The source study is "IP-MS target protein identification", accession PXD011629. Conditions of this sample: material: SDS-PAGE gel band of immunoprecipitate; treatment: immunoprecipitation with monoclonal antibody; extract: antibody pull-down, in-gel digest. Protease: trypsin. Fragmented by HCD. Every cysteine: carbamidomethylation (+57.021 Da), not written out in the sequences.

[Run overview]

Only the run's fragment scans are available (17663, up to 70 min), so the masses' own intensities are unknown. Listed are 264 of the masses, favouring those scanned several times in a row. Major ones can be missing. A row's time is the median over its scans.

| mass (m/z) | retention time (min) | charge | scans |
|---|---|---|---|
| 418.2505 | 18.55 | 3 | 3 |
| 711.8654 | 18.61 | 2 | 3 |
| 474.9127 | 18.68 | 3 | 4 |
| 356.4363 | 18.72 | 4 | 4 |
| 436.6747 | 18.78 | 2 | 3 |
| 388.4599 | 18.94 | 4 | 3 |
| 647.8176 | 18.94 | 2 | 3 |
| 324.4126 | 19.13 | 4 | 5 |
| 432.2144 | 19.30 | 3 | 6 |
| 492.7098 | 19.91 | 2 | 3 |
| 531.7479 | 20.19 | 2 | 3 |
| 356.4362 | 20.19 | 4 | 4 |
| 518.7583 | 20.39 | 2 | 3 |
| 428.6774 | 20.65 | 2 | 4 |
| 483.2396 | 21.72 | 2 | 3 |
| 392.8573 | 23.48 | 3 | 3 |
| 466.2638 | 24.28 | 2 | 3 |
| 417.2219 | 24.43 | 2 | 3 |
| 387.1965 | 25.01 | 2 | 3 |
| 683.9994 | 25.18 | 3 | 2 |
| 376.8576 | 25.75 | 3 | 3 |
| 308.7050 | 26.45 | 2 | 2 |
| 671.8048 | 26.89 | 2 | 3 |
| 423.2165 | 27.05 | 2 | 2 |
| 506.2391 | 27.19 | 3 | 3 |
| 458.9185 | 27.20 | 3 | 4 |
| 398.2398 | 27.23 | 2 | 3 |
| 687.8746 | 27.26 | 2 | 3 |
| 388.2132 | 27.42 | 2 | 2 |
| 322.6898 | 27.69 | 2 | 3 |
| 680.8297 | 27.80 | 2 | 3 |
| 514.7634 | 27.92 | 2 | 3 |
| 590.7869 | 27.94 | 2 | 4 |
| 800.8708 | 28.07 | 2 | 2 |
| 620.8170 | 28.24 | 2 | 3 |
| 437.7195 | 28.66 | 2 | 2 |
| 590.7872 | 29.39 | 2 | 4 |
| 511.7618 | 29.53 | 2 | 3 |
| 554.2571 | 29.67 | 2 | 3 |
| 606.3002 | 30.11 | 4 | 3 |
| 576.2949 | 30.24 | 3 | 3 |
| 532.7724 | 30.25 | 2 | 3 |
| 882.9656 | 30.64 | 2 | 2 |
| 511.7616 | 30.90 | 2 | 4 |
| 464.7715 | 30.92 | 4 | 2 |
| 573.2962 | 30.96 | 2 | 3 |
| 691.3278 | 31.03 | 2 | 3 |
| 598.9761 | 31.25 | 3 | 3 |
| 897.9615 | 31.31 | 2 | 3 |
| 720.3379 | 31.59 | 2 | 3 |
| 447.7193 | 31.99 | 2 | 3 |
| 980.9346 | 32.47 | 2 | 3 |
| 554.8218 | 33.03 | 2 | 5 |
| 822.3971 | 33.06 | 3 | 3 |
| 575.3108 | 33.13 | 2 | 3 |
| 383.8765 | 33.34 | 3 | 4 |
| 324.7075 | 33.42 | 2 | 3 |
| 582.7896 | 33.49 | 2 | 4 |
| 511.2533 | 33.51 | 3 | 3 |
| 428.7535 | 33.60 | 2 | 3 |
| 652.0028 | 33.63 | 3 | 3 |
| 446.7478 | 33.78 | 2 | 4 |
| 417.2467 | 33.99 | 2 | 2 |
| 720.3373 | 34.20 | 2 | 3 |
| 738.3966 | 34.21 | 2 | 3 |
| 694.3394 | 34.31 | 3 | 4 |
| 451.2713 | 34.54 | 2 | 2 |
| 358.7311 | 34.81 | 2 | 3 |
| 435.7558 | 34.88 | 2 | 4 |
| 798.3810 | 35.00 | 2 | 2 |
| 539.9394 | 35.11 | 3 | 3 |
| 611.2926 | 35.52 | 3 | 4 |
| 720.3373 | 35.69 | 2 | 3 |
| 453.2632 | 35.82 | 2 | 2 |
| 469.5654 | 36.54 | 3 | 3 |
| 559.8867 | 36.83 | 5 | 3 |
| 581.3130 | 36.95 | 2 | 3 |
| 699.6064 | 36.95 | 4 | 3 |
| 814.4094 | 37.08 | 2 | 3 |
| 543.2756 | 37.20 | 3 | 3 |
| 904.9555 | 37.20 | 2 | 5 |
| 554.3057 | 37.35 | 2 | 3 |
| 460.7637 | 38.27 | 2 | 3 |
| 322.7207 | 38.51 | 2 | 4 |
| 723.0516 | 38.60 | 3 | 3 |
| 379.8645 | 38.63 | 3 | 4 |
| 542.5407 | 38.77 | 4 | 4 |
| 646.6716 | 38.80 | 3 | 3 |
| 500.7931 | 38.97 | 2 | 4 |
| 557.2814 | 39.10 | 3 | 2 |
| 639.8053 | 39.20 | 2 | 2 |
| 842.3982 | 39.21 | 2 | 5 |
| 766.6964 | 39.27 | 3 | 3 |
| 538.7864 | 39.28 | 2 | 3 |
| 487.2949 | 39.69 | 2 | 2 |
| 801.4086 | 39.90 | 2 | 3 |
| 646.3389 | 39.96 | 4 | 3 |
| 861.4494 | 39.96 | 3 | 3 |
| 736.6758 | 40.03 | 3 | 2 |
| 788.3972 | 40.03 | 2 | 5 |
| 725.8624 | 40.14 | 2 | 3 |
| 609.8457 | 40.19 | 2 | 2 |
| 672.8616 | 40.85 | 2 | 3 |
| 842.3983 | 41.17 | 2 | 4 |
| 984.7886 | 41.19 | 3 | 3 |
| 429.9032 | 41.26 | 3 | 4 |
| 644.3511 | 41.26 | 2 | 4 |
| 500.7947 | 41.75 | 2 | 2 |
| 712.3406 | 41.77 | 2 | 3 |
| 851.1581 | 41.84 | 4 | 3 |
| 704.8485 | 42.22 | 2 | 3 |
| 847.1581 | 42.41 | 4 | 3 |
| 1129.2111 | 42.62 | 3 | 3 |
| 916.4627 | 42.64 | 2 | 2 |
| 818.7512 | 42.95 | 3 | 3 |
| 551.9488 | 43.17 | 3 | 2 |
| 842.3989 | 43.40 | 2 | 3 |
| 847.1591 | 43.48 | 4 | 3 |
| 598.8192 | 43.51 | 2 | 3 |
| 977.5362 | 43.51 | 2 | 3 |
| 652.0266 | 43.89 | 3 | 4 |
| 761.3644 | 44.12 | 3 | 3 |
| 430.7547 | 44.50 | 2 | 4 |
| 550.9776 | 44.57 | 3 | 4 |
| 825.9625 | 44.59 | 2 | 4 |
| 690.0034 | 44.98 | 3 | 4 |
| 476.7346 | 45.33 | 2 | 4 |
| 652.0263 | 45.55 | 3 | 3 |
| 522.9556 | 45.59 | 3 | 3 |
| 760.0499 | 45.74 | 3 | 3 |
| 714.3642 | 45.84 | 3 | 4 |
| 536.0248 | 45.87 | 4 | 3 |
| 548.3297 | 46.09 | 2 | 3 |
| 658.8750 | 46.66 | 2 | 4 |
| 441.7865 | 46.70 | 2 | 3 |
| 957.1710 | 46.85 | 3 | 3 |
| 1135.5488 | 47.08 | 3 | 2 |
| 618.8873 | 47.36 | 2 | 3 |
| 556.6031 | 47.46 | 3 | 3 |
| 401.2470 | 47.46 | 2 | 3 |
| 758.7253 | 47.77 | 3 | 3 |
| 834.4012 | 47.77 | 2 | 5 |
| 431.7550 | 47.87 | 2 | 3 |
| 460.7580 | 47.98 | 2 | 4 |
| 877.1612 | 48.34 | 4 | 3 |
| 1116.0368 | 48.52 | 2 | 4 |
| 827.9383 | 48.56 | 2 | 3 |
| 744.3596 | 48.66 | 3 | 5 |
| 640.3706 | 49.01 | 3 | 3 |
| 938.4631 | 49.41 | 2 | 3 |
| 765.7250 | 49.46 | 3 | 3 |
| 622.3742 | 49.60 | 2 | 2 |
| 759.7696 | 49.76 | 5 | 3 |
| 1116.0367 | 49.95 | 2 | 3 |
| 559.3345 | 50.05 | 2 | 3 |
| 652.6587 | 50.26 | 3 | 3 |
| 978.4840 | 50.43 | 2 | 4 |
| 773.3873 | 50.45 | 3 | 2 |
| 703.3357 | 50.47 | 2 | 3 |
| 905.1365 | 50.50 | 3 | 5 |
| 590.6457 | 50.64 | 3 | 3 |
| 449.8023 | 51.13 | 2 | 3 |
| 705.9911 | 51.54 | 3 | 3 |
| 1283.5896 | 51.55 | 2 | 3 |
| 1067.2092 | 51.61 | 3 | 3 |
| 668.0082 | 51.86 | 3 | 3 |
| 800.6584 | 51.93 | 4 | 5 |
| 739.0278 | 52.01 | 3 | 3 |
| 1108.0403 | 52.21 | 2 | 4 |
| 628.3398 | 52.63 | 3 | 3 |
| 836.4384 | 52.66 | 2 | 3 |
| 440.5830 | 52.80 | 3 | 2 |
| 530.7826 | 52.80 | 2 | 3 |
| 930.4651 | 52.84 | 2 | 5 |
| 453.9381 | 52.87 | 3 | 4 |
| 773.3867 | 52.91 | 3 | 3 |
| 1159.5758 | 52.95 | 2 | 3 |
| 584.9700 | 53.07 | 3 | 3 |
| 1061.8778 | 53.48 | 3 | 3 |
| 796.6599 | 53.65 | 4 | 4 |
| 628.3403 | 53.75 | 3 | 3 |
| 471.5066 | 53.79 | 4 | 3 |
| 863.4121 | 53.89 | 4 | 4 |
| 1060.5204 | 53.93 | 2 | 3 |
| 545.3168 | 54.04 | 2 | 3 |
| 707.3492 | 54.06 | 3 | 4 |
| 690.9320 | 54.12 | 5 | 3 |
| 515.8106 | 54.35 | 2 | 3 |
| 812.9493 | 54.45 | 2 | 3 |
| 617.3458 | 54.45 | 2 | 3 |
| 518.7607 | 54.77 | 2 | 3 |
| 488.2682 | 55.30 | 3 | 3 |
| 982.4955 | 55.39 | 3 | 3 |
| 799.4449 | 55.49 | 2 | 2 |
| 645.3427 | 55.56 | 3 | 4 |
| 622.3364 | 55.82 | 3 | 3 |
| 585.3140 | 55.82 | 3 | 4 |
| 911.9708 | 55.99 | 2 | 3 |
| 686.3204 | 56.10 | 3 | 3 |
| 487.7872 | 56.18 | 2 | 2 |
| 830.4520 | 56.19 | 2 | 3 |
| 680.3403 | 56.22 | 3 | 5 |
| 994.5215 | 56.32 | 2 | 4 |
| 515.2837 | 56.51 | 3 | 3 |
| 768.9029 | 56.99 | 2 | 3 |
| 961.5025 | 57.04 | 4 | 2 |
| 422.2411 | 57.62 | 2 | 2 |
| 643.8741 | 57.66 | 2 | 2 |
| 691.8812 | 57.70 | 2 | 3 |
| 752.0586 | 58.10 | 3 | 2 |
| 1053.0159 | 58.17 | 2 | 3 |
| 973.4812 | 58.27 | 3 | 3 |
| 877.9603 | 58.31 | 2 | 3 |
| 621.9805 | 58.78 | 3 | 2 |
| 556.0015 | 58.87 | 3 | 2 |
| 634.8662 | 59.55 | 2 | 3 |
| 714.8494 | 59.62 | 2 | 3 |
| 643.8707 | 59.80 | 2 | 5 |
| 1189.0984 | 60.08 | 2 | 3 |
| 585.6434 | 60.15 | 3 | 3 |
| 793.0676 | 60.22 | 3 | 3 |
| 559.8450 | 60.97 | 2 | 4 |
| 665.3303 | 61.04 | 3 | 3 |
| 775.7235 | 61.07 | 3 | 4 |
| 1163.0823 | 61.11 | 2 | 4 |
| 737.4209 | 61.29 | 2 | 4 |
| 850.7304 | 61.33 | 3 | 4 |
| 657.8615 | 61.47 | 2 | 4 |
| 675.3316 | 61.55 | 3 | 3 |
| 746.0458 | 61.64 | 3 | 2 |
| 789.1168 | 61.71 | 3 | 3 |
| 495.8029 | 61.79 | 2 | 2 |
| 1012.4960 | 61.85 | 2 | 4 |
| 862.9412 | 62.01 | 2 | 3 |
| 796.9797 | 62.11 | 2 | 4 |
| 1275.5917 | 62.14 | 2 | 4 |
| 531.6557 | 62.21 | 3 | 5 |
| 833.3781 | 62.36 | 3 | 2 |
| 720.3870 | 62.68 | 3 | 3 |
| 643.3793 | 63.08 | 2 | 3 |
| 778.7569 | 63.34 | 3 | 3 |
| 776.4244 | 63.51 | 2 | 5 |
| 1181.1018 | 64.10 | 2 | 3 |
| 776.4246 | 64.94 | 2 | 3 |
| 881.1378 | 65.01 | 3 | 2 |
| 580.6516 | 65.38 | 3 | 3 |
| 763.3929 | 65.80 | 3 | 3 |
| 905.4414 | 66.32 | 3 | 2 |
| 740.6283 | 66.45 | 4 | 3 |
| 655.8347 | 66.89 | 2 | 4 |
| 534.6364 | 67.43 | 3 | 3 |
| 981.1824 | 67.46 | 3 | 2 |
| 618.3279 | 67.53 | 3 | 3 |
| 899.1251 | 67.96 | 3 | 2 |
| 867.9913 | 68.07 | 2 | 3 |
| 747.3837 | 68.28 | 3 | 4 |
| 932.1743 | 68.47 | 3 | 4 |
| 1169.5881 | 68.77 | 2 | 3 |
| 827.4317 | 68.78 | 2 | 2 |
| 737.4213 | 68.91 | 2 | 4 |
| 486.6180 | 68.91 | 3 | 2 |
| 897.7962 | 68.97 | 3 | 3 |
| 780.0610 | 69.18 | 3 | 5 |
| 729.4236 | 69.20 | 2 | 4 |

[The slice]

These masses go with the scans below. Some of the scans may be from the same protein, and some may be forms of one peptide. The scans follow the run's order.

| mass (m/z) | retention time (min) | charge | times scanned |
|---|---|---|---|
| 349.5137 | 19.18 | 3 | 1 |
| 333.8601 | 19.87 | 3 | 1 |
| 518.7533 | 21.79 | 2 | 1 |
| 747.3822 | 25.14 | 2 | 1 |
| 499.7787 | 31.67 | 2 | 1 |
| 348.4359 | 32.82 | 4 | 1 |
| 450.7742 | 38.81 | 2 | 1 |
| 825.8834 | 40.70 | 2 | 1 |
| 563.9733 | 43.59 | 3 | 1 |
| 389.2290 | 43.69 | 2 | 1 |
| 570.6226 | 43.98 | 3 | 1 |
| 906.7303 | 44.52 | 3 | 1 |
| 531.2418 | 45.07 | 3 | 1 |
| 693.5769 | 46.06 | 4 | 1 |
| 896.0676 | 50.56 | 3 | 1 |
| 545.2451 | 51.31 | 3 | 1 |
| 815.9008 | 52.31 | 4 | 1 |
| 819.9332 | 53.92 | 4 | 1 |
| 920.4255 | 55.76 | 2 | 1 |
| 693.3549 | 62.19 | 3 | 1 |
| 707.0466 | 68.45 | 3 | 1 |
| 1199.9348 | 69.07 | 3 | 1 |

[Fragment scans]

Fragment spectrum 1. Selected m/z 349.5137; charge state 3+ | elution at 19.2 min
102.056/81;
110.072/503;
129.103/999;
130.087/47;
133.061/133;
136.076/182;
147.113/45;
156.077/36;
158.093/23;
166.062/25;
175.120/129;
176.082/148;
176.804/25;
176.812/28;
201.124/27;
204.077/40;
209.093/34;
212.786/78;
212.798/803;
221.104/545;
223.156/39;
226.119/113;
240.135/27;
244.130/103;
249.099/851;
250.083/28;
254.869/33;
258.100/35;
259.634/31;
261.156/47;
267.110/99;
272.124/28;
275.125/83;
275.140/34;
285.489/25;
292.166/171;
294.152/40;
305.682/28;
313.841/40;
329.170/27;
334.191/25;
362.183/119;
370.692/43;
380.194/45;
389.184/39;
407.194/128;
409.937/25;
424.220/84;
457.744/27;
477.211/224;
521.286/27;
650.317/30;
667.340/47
Peak identities:
133.061,y1 +N
261.156,y2 +K
424.220,y3 +Y
667.340,y5 +DK
267.110,b2 +EH
380.194,b3 +I
457.744,b7²⁺
244.130,y2-NH3
407.194,y3-NH3
650.317,y5-NH3
249.099,b2-H2O
362.183,b3-H2O
477.211,b4-H2O
102.056,a1
292.166,int(KY)
110.072,immonium H
136.076,immonium Y
ID: EHIDKYKN (very strong)
Protein: Medium-chain specific acyl-CoA dehydrogenase, mitochondrial (ACADM, P11310, Homo sapiens)

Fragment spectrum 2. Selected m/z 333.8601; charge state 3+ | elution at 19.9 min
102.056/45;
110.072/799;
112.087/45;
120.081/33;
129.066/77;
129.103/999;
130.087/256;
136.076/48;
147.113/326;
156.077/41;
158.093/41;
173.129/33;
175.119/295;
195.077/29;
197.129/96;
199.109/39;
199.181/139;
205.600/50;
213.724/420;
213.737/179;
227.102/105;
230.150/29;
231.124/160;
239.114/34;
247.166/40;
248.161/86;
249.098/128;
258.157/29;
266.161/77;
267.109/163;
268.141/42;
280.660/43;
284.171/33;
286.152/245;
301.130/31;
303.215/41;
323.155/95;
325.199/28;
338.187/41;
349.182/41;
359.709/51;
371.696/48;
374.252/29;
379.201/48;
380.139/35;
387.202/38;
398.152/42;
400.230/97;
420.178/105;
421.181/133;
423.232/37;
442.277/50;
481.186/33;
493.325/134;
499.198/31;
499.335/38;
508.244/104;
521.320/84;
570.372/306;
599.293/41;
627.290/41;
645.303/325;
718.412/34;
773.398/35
Peak identities:
147.113,y1 +K
248.161,y2 +T
379.201,y3 +M
508.244,y4 +E
645.303,y5 +H
323.155,y5²⁺
773.398,y6 +K
387.202,y6²⁺
129.103,y1-H2O
130.087,y1-NH3
230.150,y2-H2O
627.290,y5-H2O
199.181,a2
380.139,int(HEM-H2O)
398.152,int(HEM)
499.198,int(HEMT)
102.056,immonium E
110.072,immonium H
ID: LIKHEMTK (very strong)
Protein: Mitochondrial pyruvate carrier 1 (MPC1, Q9Y5U8, Homo sapiens)

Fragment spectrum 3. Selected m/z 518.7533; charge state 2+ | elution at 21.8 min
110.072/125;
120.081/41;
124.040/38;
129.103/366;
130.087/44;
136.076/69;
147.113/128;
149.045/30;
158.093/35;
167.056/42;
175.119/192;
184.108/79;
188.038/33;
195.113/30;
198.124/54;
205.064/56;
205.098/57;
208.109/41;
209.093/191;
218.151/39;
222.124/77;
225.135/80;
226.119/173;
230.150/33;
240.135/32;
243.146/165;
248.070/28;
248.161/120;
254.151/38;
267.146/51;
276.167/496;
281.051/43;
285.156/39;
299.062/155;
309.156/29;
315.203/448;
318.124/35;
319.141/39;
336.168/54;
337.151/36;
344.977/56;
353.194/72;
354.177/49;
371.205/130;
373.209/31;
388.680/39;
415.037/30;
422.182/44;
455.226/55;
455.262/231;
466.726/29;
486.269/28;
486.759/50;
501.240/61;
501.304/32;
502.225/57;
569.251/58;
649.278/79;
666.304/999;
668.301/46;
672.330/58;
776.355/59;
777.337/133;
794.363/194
Peak identities:
175.119,y1 +R
422.182,y3 +SC
569.251,y4 +F
666.304,y5 +P
794.363,y6 +Q
243.146,b2 +NK
371.205,b3 +Q
158.093,y1-NH3
318.124,y2-NH3
649.278,y5-NH3
776.355,y6-H2O
777.337,y6-NH3
388.680,y6-H2O²⁺
225.135,b2-H2O
226.119,b2-NH3
353.194,b3-H2O
354.177,b3-NH3
120.081,immonium F
ID: NKQPFSCR (very strong)
Protein: Very long chain fatty acid elongase 5 (ELOVL5, Q9NYP7, Homo sapiens)

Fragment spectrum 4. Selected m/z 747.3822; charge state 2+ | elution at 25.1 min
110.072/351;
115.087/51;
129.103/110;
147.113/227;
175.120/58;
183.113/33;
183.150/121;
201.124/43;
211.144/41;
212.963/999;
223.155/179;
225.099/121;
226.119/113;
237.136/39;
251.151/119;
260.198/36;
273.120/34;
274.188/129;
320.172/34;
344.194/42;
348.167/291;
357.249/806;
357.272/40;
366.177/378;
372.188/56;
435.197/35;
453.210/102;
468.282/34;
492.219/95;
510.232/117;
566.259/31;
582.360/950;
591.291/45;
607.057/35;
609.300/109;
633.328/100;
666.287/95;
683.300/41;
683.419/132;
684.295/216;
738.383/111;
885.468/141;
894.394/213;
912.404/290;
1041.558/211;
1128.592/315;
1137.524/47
Peak identities:
147.113,y1 +K
260.198,y2 +L
357.249,y3 +P
582.360,y5 +PQ
885.468,y8 +STD
1041.558,y10 +GV
1128.592,y11 +S
633.328,y12²⁺ +H
366.177,b3 +EVH
453.210,b4 +S
510.232,b5 +G
609.300,b6 +V
912.404,b9 +STD
1137.524,b11 +PQ
129.103,y1-H2O
468.282,y4-NH3
348.167,b3-H2O
435.197,b4-H2O
492.219,b5-H2O
591.291,b6-H2O
894.394,b9-H2O
201.124,a2
738.383,precursor-H2O²⁺
183.150,int(PL-CO)
211.144,int(PL)
225.099,int(HS)
226.119,int(PQ)
237.136,int(VH)
110.072,immonium H
ID: EVHSGVSTDPQPLK (very strong)
Protein: T cell receptor beta chain MC.7.G5 (TRB, P0DTU4, Homo sapiens) (or a close relative)

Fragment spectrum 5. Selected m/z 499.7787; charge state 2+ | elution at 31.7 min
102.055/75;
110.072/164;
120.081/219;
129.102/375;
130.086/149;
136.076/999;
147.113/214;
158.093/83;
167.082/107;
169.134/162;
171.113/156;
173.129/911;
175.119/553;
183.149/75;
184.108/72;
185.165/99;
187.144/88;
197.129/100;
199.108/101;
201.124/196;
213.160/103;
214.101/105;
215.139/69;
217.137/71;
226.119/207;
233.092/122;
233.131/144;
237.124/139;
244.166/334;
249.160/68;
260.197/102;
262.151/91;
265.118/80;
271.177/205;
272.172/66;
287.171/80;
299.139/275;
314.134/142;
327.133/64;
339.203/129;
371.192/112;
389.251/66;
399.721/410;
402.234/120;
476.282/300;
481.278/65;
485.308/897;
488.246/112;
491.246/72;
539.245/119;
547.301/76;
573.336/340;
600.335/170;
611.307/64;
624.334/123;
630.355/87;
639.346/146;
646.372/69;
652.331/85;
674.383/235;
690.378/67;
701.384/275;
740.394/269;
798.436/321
Peak identities:
147.113,y1 +K
260.197,y2 +L
485.308,y4 +PQ
600.335,y5 +D
701.384,y6 +T
798.436,y7 +P
399.721,y7²⁺
201.124,b2 +SL
611.307,b6
129.102,y1-H2O
130.086,y1-NH3
173.129,a2
314.134,int(PTD)
339.203,int(PQL)
539.245,int(PTDPQ)
652.331,int(PTDPQL)
ID: SLPTDPQLK (very strong)
Protein: GRAM domain-containing protein 4 (GRAMD4, Q6IC98, Homo sapiens)

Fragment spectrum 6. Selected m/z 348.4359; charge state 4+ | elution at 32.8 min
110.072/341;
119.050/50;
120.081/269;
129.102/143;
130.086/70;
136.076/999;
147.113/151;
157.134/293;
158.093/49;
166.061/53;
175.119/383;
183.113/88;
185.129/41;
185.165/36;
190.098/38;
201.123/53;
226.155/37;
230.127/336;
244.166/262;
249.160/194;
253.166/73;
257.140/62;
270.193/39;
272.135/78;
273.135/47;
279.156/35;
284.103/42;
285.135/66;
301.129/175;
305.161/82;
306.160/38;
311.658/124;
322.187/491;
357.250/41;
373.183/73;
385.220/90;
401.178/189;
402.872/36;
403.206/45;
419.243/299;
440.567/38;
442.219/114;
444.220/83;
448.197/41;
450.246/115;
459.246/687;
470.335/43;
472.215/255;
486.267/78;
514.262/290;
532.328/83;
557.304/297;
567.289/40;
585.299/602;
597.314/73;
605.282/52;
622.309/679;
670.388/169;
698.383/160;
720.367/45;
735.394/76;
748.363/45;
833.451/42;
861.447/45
Peak identities:
175.119,y1 +R
322.187,y2 +F
459.246,y3 +H
230.127,y3²⁺
622.309,y4 +Y
311.658,y4²⁺
735.394,y5 +I
402.872,y9³⁺
440.567,y10³⁺ +I
185.129,b2 +AI
585.299,b5 +RDE
158.093,y1-NH3
305.161,y2-NH3
442.219,y3-NH3
605.282,y4-NH3
567.289,b5-H2O
157.134,a2
557.304,a5
257.140,int(HF-CO)
270.193,int(IR)
272.135,int(RD)
273.135,int(YH-CO)
285.135,int(HF)
301.129,int(YH)
385.220,int(IRD)
401.178,int(RDE)
448.197,int(YHF)
472.215,int(RDEA)
514.262,int(IRDE)
110.072,immonium H
120.081,immonium F
136.076,immonium Y
403.206,y9³⁺ 13C
ID: AIRDEAIYHFR (very strong)
Protein: Complex I intermediate-associated protein 30, mitochondrial (NDUFAF1, Q9Y375, Homo sapiens)

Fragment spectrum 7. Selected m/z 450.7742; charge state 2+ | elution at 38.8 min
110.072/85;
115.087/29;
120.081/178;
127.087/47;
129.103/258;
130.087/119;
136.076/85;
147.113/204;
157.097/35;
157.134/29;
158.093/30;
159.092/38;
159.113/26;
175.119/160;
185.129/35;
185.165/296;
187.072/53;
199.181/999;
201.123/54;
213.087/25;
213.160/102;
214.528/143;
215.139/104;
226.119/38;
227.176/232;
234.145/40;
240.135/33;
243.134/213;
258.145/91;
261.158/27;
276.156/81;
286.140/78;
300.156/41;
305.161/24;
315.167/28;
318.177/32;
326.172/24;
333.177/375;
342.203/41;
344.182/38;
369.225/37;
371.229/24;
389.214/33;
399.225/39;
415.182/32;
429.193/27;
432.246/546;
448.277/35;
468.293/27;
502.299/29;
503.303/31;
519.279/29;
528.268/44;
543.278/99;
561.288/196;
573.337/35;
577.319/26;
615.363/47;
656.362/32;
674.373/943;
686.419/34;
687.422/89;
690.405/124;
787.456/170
Peak identities:
147.113,y1 +K
276.156,y2 +E
333.177,y3 +G
432.246,y4 +V
561.288,y5 +E
674.373,y6 +L
787.456,y7 +I
227.176,b2 +LI
129.103,y1-H2O
130.087,y1-NH3
258.145,y2-H2O
315.167,y3-H2O
543.278,y5-H2O
656.362,y6-H2O
199.181,a2
157.097,int(VG)
187.072,int(GE)
215.139,int(LE-CO)
243.134,int(LE)
286.140,int(EVG)
342.203,int(LEV)
399.225,int(LEVG)
415.182,int(EVGE)
ID: LILEVGEK (very strong)
Protein: E3 ubiquitin-protein ligase TRIM4 (TRIM4, Q9C037, Homo sapiens)

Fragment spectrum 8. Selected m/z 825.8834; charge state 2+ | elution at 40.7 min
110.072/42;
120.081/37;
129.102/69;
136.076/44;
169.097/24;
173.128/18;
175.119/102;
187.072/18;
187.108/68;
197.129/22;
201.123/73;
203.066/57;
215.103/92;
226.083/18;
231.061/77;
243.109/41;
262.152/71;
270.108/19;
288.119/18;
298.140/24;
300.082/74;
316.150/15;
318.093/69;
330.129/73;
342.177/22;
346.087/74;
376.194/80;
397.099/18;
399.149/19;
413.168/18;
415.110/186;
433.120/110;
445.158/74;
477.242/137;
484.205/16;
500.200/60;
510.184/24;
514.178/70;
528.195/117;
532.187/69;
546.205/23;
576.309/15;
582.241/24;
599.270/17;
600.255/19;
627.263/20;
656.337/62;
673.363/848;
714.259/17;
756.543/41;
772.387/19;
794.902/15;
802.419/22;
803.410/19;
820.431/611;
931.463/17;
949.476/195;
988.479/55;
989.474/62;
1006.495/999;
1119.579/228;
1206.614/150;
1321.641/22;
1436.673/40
Peak identities:
175.119,y1 +R
262.152,y2 +S
376.194,y3 +N
477.242,y4 +T
576.309,y5 +V
673.363,y6 +P
820.431,y7 +F
949.476,y8 +E
1006.495,y9 +G
1119.579,y10 +L
1206.614,y11 +S
1321.641,y12 +D
1436.673,y13 +D
215.103,b2 +VD
330.129,b3 +D
445.158,b4 +D
532.187,b5 +S
656.337,y6-NH3
802.419,y7-H2O
803.410,y7-NH3
931.463,y8-H2O
988.479,y9-H2O
989.474,y9-NH3
514.178,b5-H2O
627.263,b6-H2O
187.108,a2
173.128,int(SL-CO)
187.072,int(GE)
197.129,int(PV)
201.123,int(SL)
203.066,int(DS)
231.061,int(DD)
298.140,int(DSL-H2O)
300.082,int(DDS-H2O)
316.150,int(DSL)
318.093,int(DDS)
346.087,int(DDD)
433.120,int(DDDS)
120.081,immonium F
ID: VDDDSLGEFPVTNSR (very strong)
Protein: Zinc finger protein ubi-d4 (DPF2, Q92785, Homo sapiens)

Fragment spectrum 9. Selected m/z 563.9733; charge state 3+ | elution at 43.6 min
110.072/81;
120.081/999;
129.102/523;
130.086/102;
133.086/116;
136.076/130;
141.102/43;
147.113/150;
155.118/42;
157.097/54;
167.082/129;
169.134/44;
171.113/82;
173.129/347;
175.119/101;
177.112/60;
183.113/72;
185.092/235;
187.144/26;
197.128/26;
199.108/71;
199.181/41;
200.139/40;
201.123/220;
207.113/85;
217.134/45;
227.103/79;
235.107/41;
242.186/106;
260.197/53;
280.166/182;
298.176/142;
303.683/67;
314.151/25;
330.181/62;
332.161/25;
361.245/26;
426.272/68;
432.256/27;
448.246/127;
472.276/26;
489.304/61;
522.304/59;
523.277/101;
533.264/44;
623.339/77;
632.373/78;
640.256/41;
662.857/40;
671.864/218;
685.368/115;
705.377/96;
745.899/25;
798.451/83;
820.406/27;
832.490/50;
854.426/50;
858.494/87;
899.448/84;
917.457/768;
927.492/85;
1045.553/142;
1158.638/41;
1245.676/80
Peak identities:
147.113,y1 +K
260.197,y2 +L
361.245,y3 +T
489.304,y4 +Q
705.377,y6 +TD
820.406,y7 +D
917.457,y8 +P
1045.553,y9 +K
523.277,y9²⁺
1158.638,y10 +I
1245.676,y11 +S
623.339,y11²⁺
671.864,y12²⁺ +P
448.246,y12³⁺
201.123,b2 +LS
129.102,y1-H2O
130.086,y1-NH3
242.186,y2-H2O
472.276,y4-NH3
899.448,y8-H2O
662.857,y12-H2O²⁺
183.113,b2-H2O
330.181,b3-H2O
173.129,a2
157.097,int(PS-CO)
167.082,int(PS-H2O)
185.092,int(PS)
207.113,int(SF-CO)
235.107,int(SF)
280.166,int(PSI-H2O)
298.176,int(PSI)
314.151,int(SFP-H2O)
332.161,int(SFP)
426.272,int(PSIK)
120.081,immonium F
ID: LSFPSIKPDTDQTLK (very strong)
Protein: Zinc finger protein ubi-d4 (DPF2, Q92785, Homo sapiens)

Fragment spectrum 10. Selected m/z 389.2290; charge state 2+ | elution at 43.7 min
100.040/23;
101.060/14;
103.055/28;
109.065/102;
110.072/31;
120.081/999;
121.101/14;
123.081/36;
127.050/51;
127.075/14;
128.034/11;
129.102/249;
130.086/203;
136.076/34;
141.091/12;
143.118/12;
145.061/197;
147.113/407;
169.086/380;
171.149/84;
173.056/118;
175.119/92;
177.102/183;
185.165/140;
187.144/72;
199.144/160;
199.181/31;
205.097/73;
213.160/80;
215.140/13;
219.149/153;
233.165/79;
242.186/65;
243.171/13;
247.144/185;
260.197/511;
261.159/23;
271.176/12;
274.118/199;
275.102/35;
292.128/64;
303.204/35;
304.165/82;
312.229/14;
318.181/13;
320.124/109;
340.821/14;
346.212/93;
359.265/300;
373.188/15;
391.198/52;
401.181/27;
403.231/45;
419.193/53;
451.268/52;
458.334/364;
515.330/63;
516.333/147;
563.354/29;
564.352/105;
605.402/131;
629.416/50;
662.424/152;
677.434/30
Peak identities:
147.113,y1 +K
260.197,y2 +L
359.265,y3 +V
458.334,y4 +V
605.402,y5 +F
303.204,y5²⁺
662.424,y6 +G
173.056,b2 +DG
320.124,b3 +F
419.193,b4 +V
129.102,y1-H2O
130.086,y1-NH3
242.186,y2-H2O
243.171,y2-NH3
401.181,b4-H2O
145.061,a2
292.128,a3
391.198,a4
171.149,int(VV-CO)
177.102,int(GF-CO)
185.165,int(VL-CO)
199.144,int(VV)
205.097,int(GF)
213.160,int(VL)
219.149,int(FV-CO)
247.144,int(FV)
304.165,int(GFV)
312.229,int(VVL)
346.212,int(FVV)
403.231,int(GFVV)
120.081,immonium F
ID: DGFVVLK (moderate) or DFGVVLK (very weak)
These differ by one swap of neighbours.

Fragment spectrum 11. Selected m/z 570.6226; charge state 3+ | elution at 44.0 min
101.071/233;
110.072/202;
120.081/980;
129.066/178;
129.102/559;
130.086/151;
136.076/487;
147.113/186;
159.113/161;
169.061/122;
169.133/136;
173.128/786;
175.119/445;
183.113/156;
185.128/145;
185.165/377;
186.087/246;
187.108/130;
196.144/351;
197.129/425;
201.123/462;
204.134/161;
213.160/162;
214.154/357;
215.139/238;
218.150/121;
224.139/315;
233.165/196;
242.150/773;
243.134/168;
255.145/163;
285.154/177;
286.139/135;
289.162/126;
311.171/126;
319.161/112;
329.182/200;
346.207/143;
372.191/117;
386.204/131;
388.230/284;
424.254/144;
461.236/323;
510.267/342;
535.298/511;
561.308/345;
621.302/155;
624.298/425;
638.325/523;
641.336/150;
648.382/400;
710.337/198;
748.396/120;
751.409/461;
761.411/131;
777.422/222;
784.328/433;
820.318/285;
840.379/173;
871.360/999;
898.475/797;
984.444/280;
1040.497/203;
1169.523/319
Peak identities:
147.113,y1 +K
218.150,y2 +A
346.207,y3 +Q
461.236,y4 +D
624.298,y5 +Y
784.328,y6 +C
871.360,y7 +S
984.444,y8 +L
1169.523,y10 +GQ
129.066,b2 +GA
242.150,b3 +L
129.102,y1-H2O
130.086,y1-NH3
201.123,y2-NH3
329.182,y3-NH3
224.139,b3-H2O
424.254,b5-H2O
101.071,a2
214.154,a3
285.154,int(VGQ)
386.204,int(TVGQ)
136.076,immonium Y
ID: GALVTVGQLSCYDQAK (very strong)
Protein: Mitochondrial dicarboxylate carrier (SLC25A10, Q9UBX3, Homo sapiens)

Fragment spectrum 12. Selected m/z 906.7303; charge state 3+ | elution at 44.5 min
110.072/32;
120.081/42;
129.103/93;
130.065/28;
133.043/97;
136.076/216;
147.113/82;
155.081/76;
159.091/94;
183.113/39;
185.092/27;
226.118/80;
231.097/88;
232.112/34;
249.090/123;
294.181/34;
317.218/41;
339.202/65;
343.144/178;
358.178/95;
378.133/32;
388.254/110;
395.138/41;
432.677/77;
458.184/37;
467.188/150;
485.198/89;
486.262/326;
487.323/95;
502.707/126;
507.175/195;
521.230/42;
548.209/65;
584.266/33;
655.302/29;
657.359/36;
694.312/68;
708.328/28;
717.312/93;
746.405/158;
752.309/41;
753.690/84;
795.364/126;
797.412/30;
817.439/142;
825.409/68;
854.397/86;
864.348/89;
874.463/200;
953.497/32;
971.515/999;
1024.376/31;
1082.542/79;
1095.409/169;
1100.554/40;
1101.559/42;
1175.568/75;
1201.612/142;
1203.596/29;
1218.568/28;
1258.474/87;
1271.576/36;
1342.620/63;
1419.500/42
Peak identities:
147.113,y1 +K
317.218,y3 +GI
388.254,y4 +A
487.323,y5 +V
746.405,y8 +GSD
817.439,y9 +A
874.463,y10 +G
971.515,y11 +P
486.262,y11²⁺
1100.554,y12 +E
1201.612,y13 +T
249.090,b2 +M[Oxidation]T
378.133,b3 +E
507.175,b4 +E
717.312,b6 +PL
864.348,b7 +M[Oxidation]
1024.376,b8 +C
1095.409,b9 +A
1258.474,b10 +Y
129.103,y1-H2O
953.497,y11-H2O
1082.542,y12-H2O
185.092,b2-CH4SO
155.081,int(PG)
226.118,int(PGA)
231.097,int(TE)
358.178,int(PLM[Oxidation])
395.138,int(CAY)
485.198,int(PGAGSD)
752.309,int(PLM[Oxidation]CAY)
133.043,immonium C(cam)
136.076,immonium Y
1101.559,y12 13C
ID: M[Oxidation]TEEPLM[Oxidation]CAYCVTEPGAGSDVAGIK (very strong)
Protein: Medium-chain specific acyl-CoA dehydrogenase, mitochondrial (ACADM, P11310, Homo sapiens)

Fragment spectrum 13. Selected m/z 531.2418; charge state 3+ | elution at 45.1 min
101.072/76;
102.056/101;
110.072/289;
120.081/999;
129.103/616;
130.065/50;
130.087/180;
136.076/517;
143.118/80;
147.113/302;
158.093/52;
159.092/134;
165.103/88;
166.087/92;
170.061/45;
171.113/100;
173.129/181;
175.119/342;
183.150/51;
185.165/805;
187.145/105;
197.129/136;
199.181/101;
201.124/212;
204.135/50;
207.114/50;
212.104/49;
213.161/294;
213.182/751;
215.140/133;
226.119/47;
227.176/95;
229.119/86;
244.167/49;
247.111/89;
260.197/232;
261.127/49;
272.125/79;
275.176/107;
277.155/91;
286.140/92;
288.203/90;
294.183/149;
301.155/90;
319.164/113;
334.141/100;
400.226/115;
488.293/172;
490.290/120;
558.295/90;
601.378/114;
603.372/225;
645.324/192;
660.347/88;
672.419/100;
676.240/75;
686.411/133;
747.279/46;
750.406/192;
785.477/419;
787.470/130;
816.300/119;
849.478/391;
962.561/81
Peak identities:
147.113,y1 +K
294.183,y2 +F
558.295,y4 +TY
645.324,y5 +S
676.240,b5
747.279,b6 +A
129.103,y1-H2O
130.087,y1-NH3
277.155,y2-NH3
816.300,b7-H2O
334.141,int(FDA)
102.056,immonium E
110.072,immonium H
120.081,immonium F
136.076,immonium Y
ID: M[Oxidation]EHFDASLSTYFK (very strong)
Protein: Very long chain fatty acid elongase 5 (ELOVL5, Q9NYP7, Homo sapiens)

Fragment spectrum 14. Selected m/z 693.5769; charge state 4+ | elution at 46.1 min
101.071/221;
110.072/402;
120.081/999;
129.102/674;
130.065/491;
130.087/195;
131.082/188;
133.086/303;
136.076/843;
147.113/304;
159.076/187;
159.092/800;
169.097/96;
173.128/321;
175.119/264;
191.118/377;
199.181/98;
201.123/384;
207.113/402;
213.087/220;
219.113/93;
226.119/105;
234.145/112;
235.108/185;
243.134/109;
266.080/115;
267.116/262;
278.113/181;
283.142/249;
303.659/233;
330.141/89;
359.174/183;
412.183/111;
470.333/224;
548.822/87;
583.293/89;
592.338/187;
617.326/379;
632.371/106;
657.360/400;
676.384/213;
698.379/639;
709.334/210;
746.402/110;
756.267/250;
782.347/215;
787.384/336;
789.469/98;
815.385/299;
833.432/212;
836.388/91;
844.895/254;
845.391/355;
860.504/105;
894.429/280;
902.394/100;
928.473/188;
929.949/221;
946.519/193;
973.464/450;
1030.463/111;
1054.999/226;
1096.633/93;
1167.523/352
Peak identities:
175.119,y1 +R
782.347,y7
1030.463,y9 +TF
1167.523,y10 +H
709.334,y12²⁺ +HL
787.384,y14²⁺ +GV
844.895,y15²⁺ +D
894.429,y16²⁺ +V
929.949,y17²⁺ +A
973.464,y18²⁺ +S
1054.999,y19²⁺ +Y
159.076,b2 +GT
330.141,b4 +GN
836.388,y15-NH3²⁺
412.183,b5-NH3
131.082,a2
110.072,immonium H
120.081,immonium F
136.076,immonium Y
845.391,y15²⁺ 13C
ID: GTGNVSFYSAVDGVHLHTFSCSSVSR (very strong)
Protein: E3 ubiquitin-protein ligase TRIM4 (TRIM4, Q9C037, Homo sapiens)

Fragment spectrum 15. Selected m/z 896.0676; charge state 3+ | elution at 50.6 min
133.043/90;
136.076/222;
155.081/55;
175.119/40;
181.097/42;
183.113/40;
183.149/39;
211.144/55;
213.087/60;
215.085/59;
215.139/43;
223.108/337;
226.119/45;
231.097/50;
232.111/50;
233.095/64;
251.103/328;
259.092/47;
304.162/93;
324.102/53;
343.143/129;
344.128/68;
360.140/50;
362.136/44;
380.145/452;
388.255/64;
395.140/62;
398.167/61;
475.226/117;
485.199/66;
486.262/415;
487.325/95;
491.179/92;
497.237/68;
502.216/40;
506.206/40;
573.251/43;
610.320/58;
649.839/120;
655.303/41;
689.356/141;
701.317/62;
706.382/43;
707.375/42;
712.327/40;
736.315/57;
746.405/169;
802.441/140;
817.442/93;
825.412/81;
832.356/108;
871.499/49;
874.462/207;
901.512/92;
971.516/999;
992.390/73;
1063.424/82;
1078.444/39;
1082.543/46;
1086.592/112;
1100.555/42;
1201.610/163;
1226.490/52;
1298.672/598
Compared with scan 12, this peptide measures about 31.99 Da lighter. Shared peaks include that scan's y5, y8, y9, y10, y11, y11²⁺, y12 and y13. Shifted by that mass: that scan's b7 to 832.356, b8 to 992.390, b9 to 1063.424, b10 to 1226.490.
Peak identities:
388.255,y4
487.325,y5 +V
746.405,y8 +GSD
817.442,y9 +A
874.462,y10 +G
971.516,y11 +P
486.262,y11²⁺
1100.555,y12 +E
1201.610,y13 +T
233.095,b2 +MT
362.136,b3 +E
491.179,b4 +E
701.317,b6 +PL
832.356,b7 +M
992.390,b8 +C
1063.424,b9 +A
1226.490,b10 +Y
1082.543,y12-H2O
215.085,b2-H2O
344.128,b3-H2O
155.081,int(PG)
183.149,int(PL-CO)
211.144,int(PL)
213.087,int(TE-H2O)
226.119,int(PGA)
231.097,int(TE)
259.092,int(EE)
324.102,int(YC)
360.140,int(TEE)
395.140,int(CAY)
485.199,int(PGAGSD)
502.216,int(PLMC)
573.251,int(PLMCA)
736.315,int(PLMCAY)
133.043,immonium C(cam)
136.076,immonium Y
ID: MTEEPLMCAYCVTEPGAGSDVAGIK (very strong)
Protein: Medium-chain specific acyl-CoA dehydrogenase, mitochondrial (ACADM, P11310, Homo sapiens)

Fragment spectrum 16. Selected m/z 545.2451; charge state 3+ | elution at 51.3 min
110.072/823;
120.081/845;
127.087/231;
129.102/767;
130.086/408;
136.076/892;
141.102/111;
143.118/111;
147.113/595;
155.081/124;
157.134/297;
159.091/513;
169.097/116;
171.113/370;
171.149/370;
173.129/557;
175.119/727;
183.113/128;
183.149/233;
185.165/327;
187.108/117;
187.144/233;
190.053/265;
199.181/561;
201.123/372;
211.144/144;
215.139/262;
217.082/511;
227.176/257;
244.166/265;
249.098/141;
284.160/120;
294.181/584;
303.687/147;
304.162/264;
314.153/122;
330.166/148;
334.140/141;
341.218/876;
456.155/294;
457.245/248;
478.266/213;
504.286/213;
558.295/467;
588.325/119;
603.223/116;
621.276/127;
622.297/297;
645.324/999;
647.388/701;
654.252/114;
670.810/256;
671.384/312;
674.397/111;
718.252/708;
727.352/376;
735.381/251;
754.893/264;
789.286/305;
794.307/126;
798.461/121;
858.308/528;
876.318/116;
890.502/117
Relative to scan 13, the neutral mass is about 42.01 Da heavier. The peaks in common include scan 13's y1, y2, y4 and y5. Moved by the same mass: that scan's b5 to 718.252, b6 to 789.286.
Peak identities:
147.113,y1 +K
294.181,y2 +F
457.245,y3 +Y
558.295,y4 +T
645.324,y5 +S
190.053,b1 +[Acetyl]-M[Oxidation]
456.155,b3 +EH
603.223,b4 +F
718.252,b5 +D
789.286,b6 +A
876.318,b7 +S
129.102,y1-H2O
130.086,y1-NH3
654.252,b5-CH4SO
858.308,b7-H2O
334.140,int(FDA)
110.072,immonium H
120.081,immonium F
136.076,immonium Y
ID: [Acetyl]-M[Oxidation]EHFDASLSTYFK (very strong)
Protein: Very long chain fatty acid elongase 5 (ELOVL5, Q9NYP7, Homo sapiens)

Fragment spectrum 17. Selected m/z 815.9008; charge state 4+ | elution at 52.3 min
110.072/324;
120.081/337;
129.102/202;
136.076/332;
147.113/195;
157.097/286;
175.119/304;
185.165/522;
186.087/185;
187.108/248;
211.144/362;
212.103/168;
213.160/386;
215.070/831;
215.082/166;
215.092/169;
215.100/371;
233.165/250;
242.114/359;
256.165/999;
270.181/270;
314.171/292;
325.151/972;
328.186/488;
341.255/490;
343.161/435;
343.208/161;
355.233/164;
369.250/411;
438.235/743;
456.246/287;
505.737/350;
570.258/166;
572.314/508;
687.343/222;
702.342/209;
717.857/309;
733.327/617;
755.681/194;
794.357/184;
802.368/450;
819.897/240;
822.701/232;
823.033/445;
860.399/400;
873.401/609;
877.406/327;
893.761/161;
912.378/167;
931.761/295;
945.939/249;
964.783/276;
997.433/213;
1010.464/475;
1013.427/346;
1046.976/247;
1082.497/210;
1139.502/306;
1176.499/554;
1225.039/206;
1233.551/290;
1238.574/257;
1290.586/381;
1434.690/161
Peak identities:
175.119,y1 +R
343.208,y3 +PA
572.314,y5 +TQ
687.343,y6 +D
802.368,y7 +D
873.401,y8 +A
1010.464,y9 +H
505.737,y9²⁺
1139.502,y10 +E
570.258,y10²⁺
1238.574,y11 +V
1434.690,y13 +PV
717.857,y13²⁺
819.897,y15²⁺ +GF
877.406,y16²⁺ +N[Deamidated]
945.939,y17²⁺ +H
1233.551,y23²⁺
822.701,y23³⁺
860.399,y24³⁺ +L
931.761,y26³⁺ +DV
964.783,y27³⁺ +V
157.097,b2 +VG
256.165,b3 +V
369.250,b4 +I
1225.039,y23-NH3²⁺
129.102,a2
341.255,a4
185.165,int(VI-CO)
213.160,int(VI)
270.181,int(GVI)
314.171,int(VDV)
328.186,int(IVD)
110.072,immonium H
120.081,immonium F
823.033,y23³⁺ 13C
ID: VGVIVDVLSDTASNHN[Deamidated]GFPVVEHADDTQPAR (very strong)
Protein: H(+)/Cl(-) exchange transporter 7 (CLCN7, P51798, Homo sapiens)

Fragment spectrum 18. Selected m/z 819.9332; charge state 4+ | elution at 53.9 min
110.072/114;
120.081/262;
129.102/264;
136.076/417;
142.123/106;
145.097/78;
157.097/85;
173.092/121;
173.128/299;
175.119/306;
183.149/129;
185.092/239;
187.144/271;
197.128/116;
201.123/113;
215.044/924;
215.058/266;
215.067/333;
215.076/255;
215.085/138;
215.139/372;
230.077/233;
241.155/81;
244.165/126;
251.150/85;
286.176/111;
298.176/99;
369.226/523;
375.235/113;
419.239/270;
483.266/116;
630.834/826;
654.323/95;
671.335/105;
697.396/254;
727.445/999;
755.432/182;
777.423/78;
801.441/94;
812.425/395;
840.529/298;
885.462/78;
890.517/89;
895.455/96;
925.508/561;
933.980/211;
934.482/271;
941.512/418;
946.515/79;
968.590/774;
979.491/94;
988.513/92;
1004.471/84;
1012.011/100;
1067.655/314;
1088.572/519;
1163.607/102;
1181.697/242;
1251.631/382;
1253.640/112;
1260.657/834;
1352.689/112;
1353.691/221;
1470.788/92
Peak identities:
175.119,y1 +R
419.239,y3 +PF
777.423,y6 +TKE
890.517,y7 +L
1163.607,y10 +GSE
1260.657,y11 +P
630.834,y11²⁺
1470.788,y13 +PL
941.512,y17²⁺
215.139,b2 +LT
1088.572,y9-H2O
197.128,b2-H2O
298.176,b3-H2O
895.455,b17-NH3²⁺
187.144,a2
110.072,immonium H
120.081,immonium F
ID: LTTTSGVQDELHLPLNSPLPGSELTKEPFR (strong)
Protein: Integrator complex subunit 6 (INTS6, Q9UL03, Homo sapiens)

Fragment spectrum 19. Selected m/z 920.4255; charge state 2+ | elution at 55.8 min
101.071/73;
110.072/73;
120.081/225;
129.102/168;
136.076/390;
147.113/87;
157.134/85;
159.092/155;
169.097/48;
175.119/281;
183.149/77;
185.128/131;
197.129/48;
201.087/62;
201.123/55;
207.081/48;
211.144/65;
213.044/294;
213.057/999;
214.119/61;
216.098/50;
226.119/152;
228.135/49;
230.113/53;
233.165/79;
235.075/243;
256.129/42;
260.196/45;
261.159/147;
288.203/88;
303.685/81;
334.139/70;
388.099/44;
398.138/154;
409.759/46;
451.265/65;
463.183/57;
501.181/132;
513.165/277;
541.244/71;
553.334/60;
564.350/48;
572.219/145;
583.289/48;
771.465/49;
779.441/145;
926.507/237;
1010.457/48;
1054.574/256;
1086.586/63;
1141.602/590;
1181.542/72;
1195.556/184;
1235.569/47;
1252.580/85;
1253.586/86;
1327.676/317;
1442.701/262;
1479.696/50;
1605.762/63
Peak identities:
175.119,y1 +R
288.203,y2 +L
451.265,y3 +Y
564.350,y4 +L
779.441,y6 +NT
926.507,y7 +F
1054.574,y8 +Q
1141.602,y9 +S
1327.676,y10 +W
1442.701,y11 +D
1605.762,y12 +Y
235.075,b2 +M[Oxidation]S
398.138,b3 +Y
513.165,b4 +D
334.139,b3-CH4SO
207.081,a2
216.098,int(SQ)
101.071,immonium Q
120.081,immonium F
136.076,immonium Y
159.092,immonium W
ID: M[Oxidation]SYDWSQFNTLYLR (very strong)
Protein: Complex I intermediate-associated protein 30, mitochondrial (NDUFAF1, Q9Y375, Homo sapiens)

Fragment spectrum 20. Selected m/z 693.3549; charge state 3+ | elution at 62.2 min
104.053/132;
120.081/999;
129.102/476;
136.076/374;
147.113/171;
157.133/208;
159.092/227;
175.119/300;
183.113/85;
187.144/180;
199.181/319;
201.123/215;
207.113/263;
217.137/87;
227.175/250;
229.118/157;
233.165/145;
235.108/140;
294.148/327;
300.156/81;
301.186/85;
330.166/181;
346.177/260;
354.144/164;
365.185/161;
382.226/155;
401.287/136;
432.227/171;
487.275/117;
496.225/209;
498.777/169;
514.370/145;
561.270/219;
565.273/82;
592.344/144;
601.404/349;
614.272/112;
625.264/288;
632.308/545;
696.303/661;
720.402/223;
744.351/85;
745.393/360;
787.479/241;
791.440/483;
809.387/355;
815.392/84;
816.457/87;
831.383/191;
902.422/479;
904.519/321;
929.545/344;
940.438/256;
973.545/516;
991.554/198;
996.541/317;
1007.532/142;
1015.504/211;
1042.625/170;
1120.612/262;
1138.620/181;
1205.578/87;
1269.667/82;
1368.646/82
Peak identities:
147.113,y1 +K
294.148,y2 +M[Oxidation]
365.185,y3 +A
496.225,y4 +M
625.264,y5 +E
696.303,y6 +A
809.387,y7 +L
227.175,b2 +LL
592.344,b5 +VEH
720.402,b6 +Q
791.440,b7 +A
904.519,b8 +I
991.554,b9 +S
1138.620,b10 +F
1269.667,b11 +M
129.102,y1-H2O
301.186,y3-CH4SO
432.227,y4-CH4SO
561.270,y5-CH4SO
632.308,y6-CH4SO
745.393,y7-CH4SO
973.545,b9-H2O
487.275,b9-H2O²⁺
1120.612,b10-H2O
199.181,a2
183.113,int(IS-H2O)
201.123,int(IS)
207.113,int(SF-CO)
229.118,int(VE)
235.108,int(SF)
104.053,immonium M
120.081,immonium F
ID: LLVEHQAISFMLAEMAM[Oxidation]K (very strong)
Protein: Medium-chain specific acyl-CoA dehydrogenase, mitochondrial (ACADM, P11310, Homo sapiens)

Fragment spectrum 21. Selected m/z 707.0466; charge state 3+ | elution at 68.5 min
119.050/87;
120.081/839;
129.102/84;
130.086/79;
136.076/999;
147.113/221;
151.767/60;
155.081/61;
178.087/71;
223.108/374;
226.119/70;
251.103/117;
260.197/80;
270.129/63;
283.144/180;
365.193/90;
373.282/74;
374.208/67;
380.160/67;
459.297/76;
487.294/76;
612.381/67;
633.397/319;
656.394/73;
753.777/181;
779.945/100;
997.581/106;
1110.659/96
Peak identities:
147.113,y1 +K
260.197,y2 +I
373.282,y3 +L
633.397,y5 +PY
997.581,y8 +NHL
1110.659,y9 +L
612.381,y10²⁺ +L
779.945,y13²⁺ +TFS
251.103,b2 +YS
129.102,y1-H2O
130.086,y1-NH3
380.160,b3-H2O
223.108,a2
365.193,int(LNH)
374.208,int(LPY)
487.294,int(LPYL)
120.081,immonium F
136.076,immonium Y
ID: YSFYTFSLLNHLPYLIK (very strong)
Protein: Very-long-chain (3R)-3-hydroxyacyl-CoA dehydratase 2 (HACD2, Q6Y1H2, Homo sapiens)

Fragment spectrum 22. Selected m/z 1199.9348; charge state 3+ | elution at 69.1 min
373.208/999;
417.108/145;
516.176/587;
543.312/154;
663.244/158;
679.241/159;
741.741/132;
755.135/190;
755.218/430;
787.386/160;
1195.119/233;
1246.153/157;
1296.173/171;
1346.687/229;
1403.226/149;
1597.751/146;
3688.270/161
Peak identities:
373.208,y3 +PEK
543.312,y5 +GL
787.386,y7 +ED
1195.119,y21²⁺
1296.173,y23²⁺ +TT
1346.687,y24²⁺ +T
1403.226,y25²⁺ +L
ID: CSEGVFLLTTTPRPVIVEPLEQ[Deamidated]LDDEDGLPEK (very weak) or CSEGVFLLTTTPR[Deamidated]PVIVEPLEQLDDEDGLPEK (very weak)
The doubt is over which residue is modified.
Protein: Splicing factor, proline- and glutamine-rich (SFPQ, P23246, Homo sapiens), if the peptide is right

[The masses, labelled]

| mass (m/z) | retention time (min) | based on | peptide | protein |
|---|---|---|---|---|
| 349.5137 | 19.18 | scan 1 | EHIDKYKN | ACADM |
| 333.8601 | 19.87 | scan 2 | LIKHEMTK | MPC1 |
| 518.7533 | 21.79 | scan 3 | NKQPFSCR | ELOVL5 |
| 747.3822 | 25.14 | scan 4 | EVHSGVSTDPQPLK | TRB (or a close relative) |
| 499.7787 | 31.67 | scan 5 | SLPTDPQLK | GRAMD4 |
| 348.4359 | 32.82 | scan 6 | AIRDEAIYHFR | NDUFAF1 |
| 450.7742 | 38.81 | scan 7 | LILEVGEK | TRIM4 |
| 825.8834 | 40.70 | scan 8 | VDDDSLGEFPVTNSR | DPF2 |
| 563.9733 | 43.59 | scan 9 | LSFPSIKPDTDQTLK | DPF2 |
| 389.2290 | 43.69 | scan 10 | DGFVVLK (uncertain) | - |
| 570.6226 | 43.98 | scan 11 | GALVTVGQLSCYDQAK | SLC25A10 |
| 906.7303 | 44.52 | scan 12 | M[Oxidation]TEEPLM[Oxidation]CAYCVTEPGAGSDVAGIK | ACADM |
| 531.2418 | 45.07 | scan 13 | M[Oxidation]EHFDASLSTYFK | ELOVL5 |
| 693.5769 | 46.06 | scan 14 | GTGNVSFYSAVDGVHLHTFSCSSVSR | TRIM4 |
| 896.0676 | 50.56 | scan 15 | MTEEPLMCAYCVTEPGAGSDVAGIK | ACADM |
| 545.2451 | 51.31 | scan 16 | [Acetyl]-M[Oxidation]EHFDASLSTYFK | ELOVL5 |
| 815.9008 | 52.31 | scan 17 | VGVIVDVLSDTASNHN[Deamidated]GFPVVEHADDTQPAR | CLCN7 |
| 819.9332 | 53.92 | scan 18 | LTTTSGVQDELHLPLNSPLPGSELTKEPFR | INTS6 |
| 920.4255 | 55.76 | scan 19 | M[Oxidation]SYDWSQFNTLYLR | NDUFAF1 |
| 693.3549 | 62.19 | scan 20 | LLVEHQAISFMLAEMAM[Oxidation]K | ACADM |
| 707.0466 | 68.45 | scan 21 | YSFYTFSLLNHLPYLIK | HACD2 |
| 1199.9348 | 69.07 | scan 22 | CSEGVFLLTTTPRPVIVEPLEQ[Deamidated]LDDEDGLPEK (only a guess) | SFPQ, if the peptide is right |

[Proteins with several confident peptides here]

- Scans 1, 12, 15 and 20: 3 peptides of Medium-chain specific acyl-CoA dehydrogenase, mitochondrial (ACADM, P11310, Homo sapiens). These scans cover residues 149-173, 312-329 and 414-421 of its 421 residues.
- Scans 3, 13 and 16: 2 peptides of Very long chain fatty acid elongase 5 (ELOVL5, Q9NYP7, Homo sapiens). These scans cover residues 1-13 and 55-62 of its 299 residues.
- Scans 6 and 19: 2 peptides of Complex I intermediate-associated protein 30, mitochondrial (NDUFAF1, Q9Y375, Homo sapiens). These scans cover residues 85-95 and 198-211 of its 327 residues.
- Scans 7 and 14: 2 peptides of E3 ubiquitin-protein ligase TRIM4 (TRIM4, Q9C037, Homo sapiens). These scans cover residues 249-256 and 453-478 of its 500 residues.
- Scans 8 and 9: 2 peptides of Zinc finger protein ubi-d4 (DPF2, Q92785, Homo sapiens). These scans cover residues 93-107 and 138-152 of its 391 residues.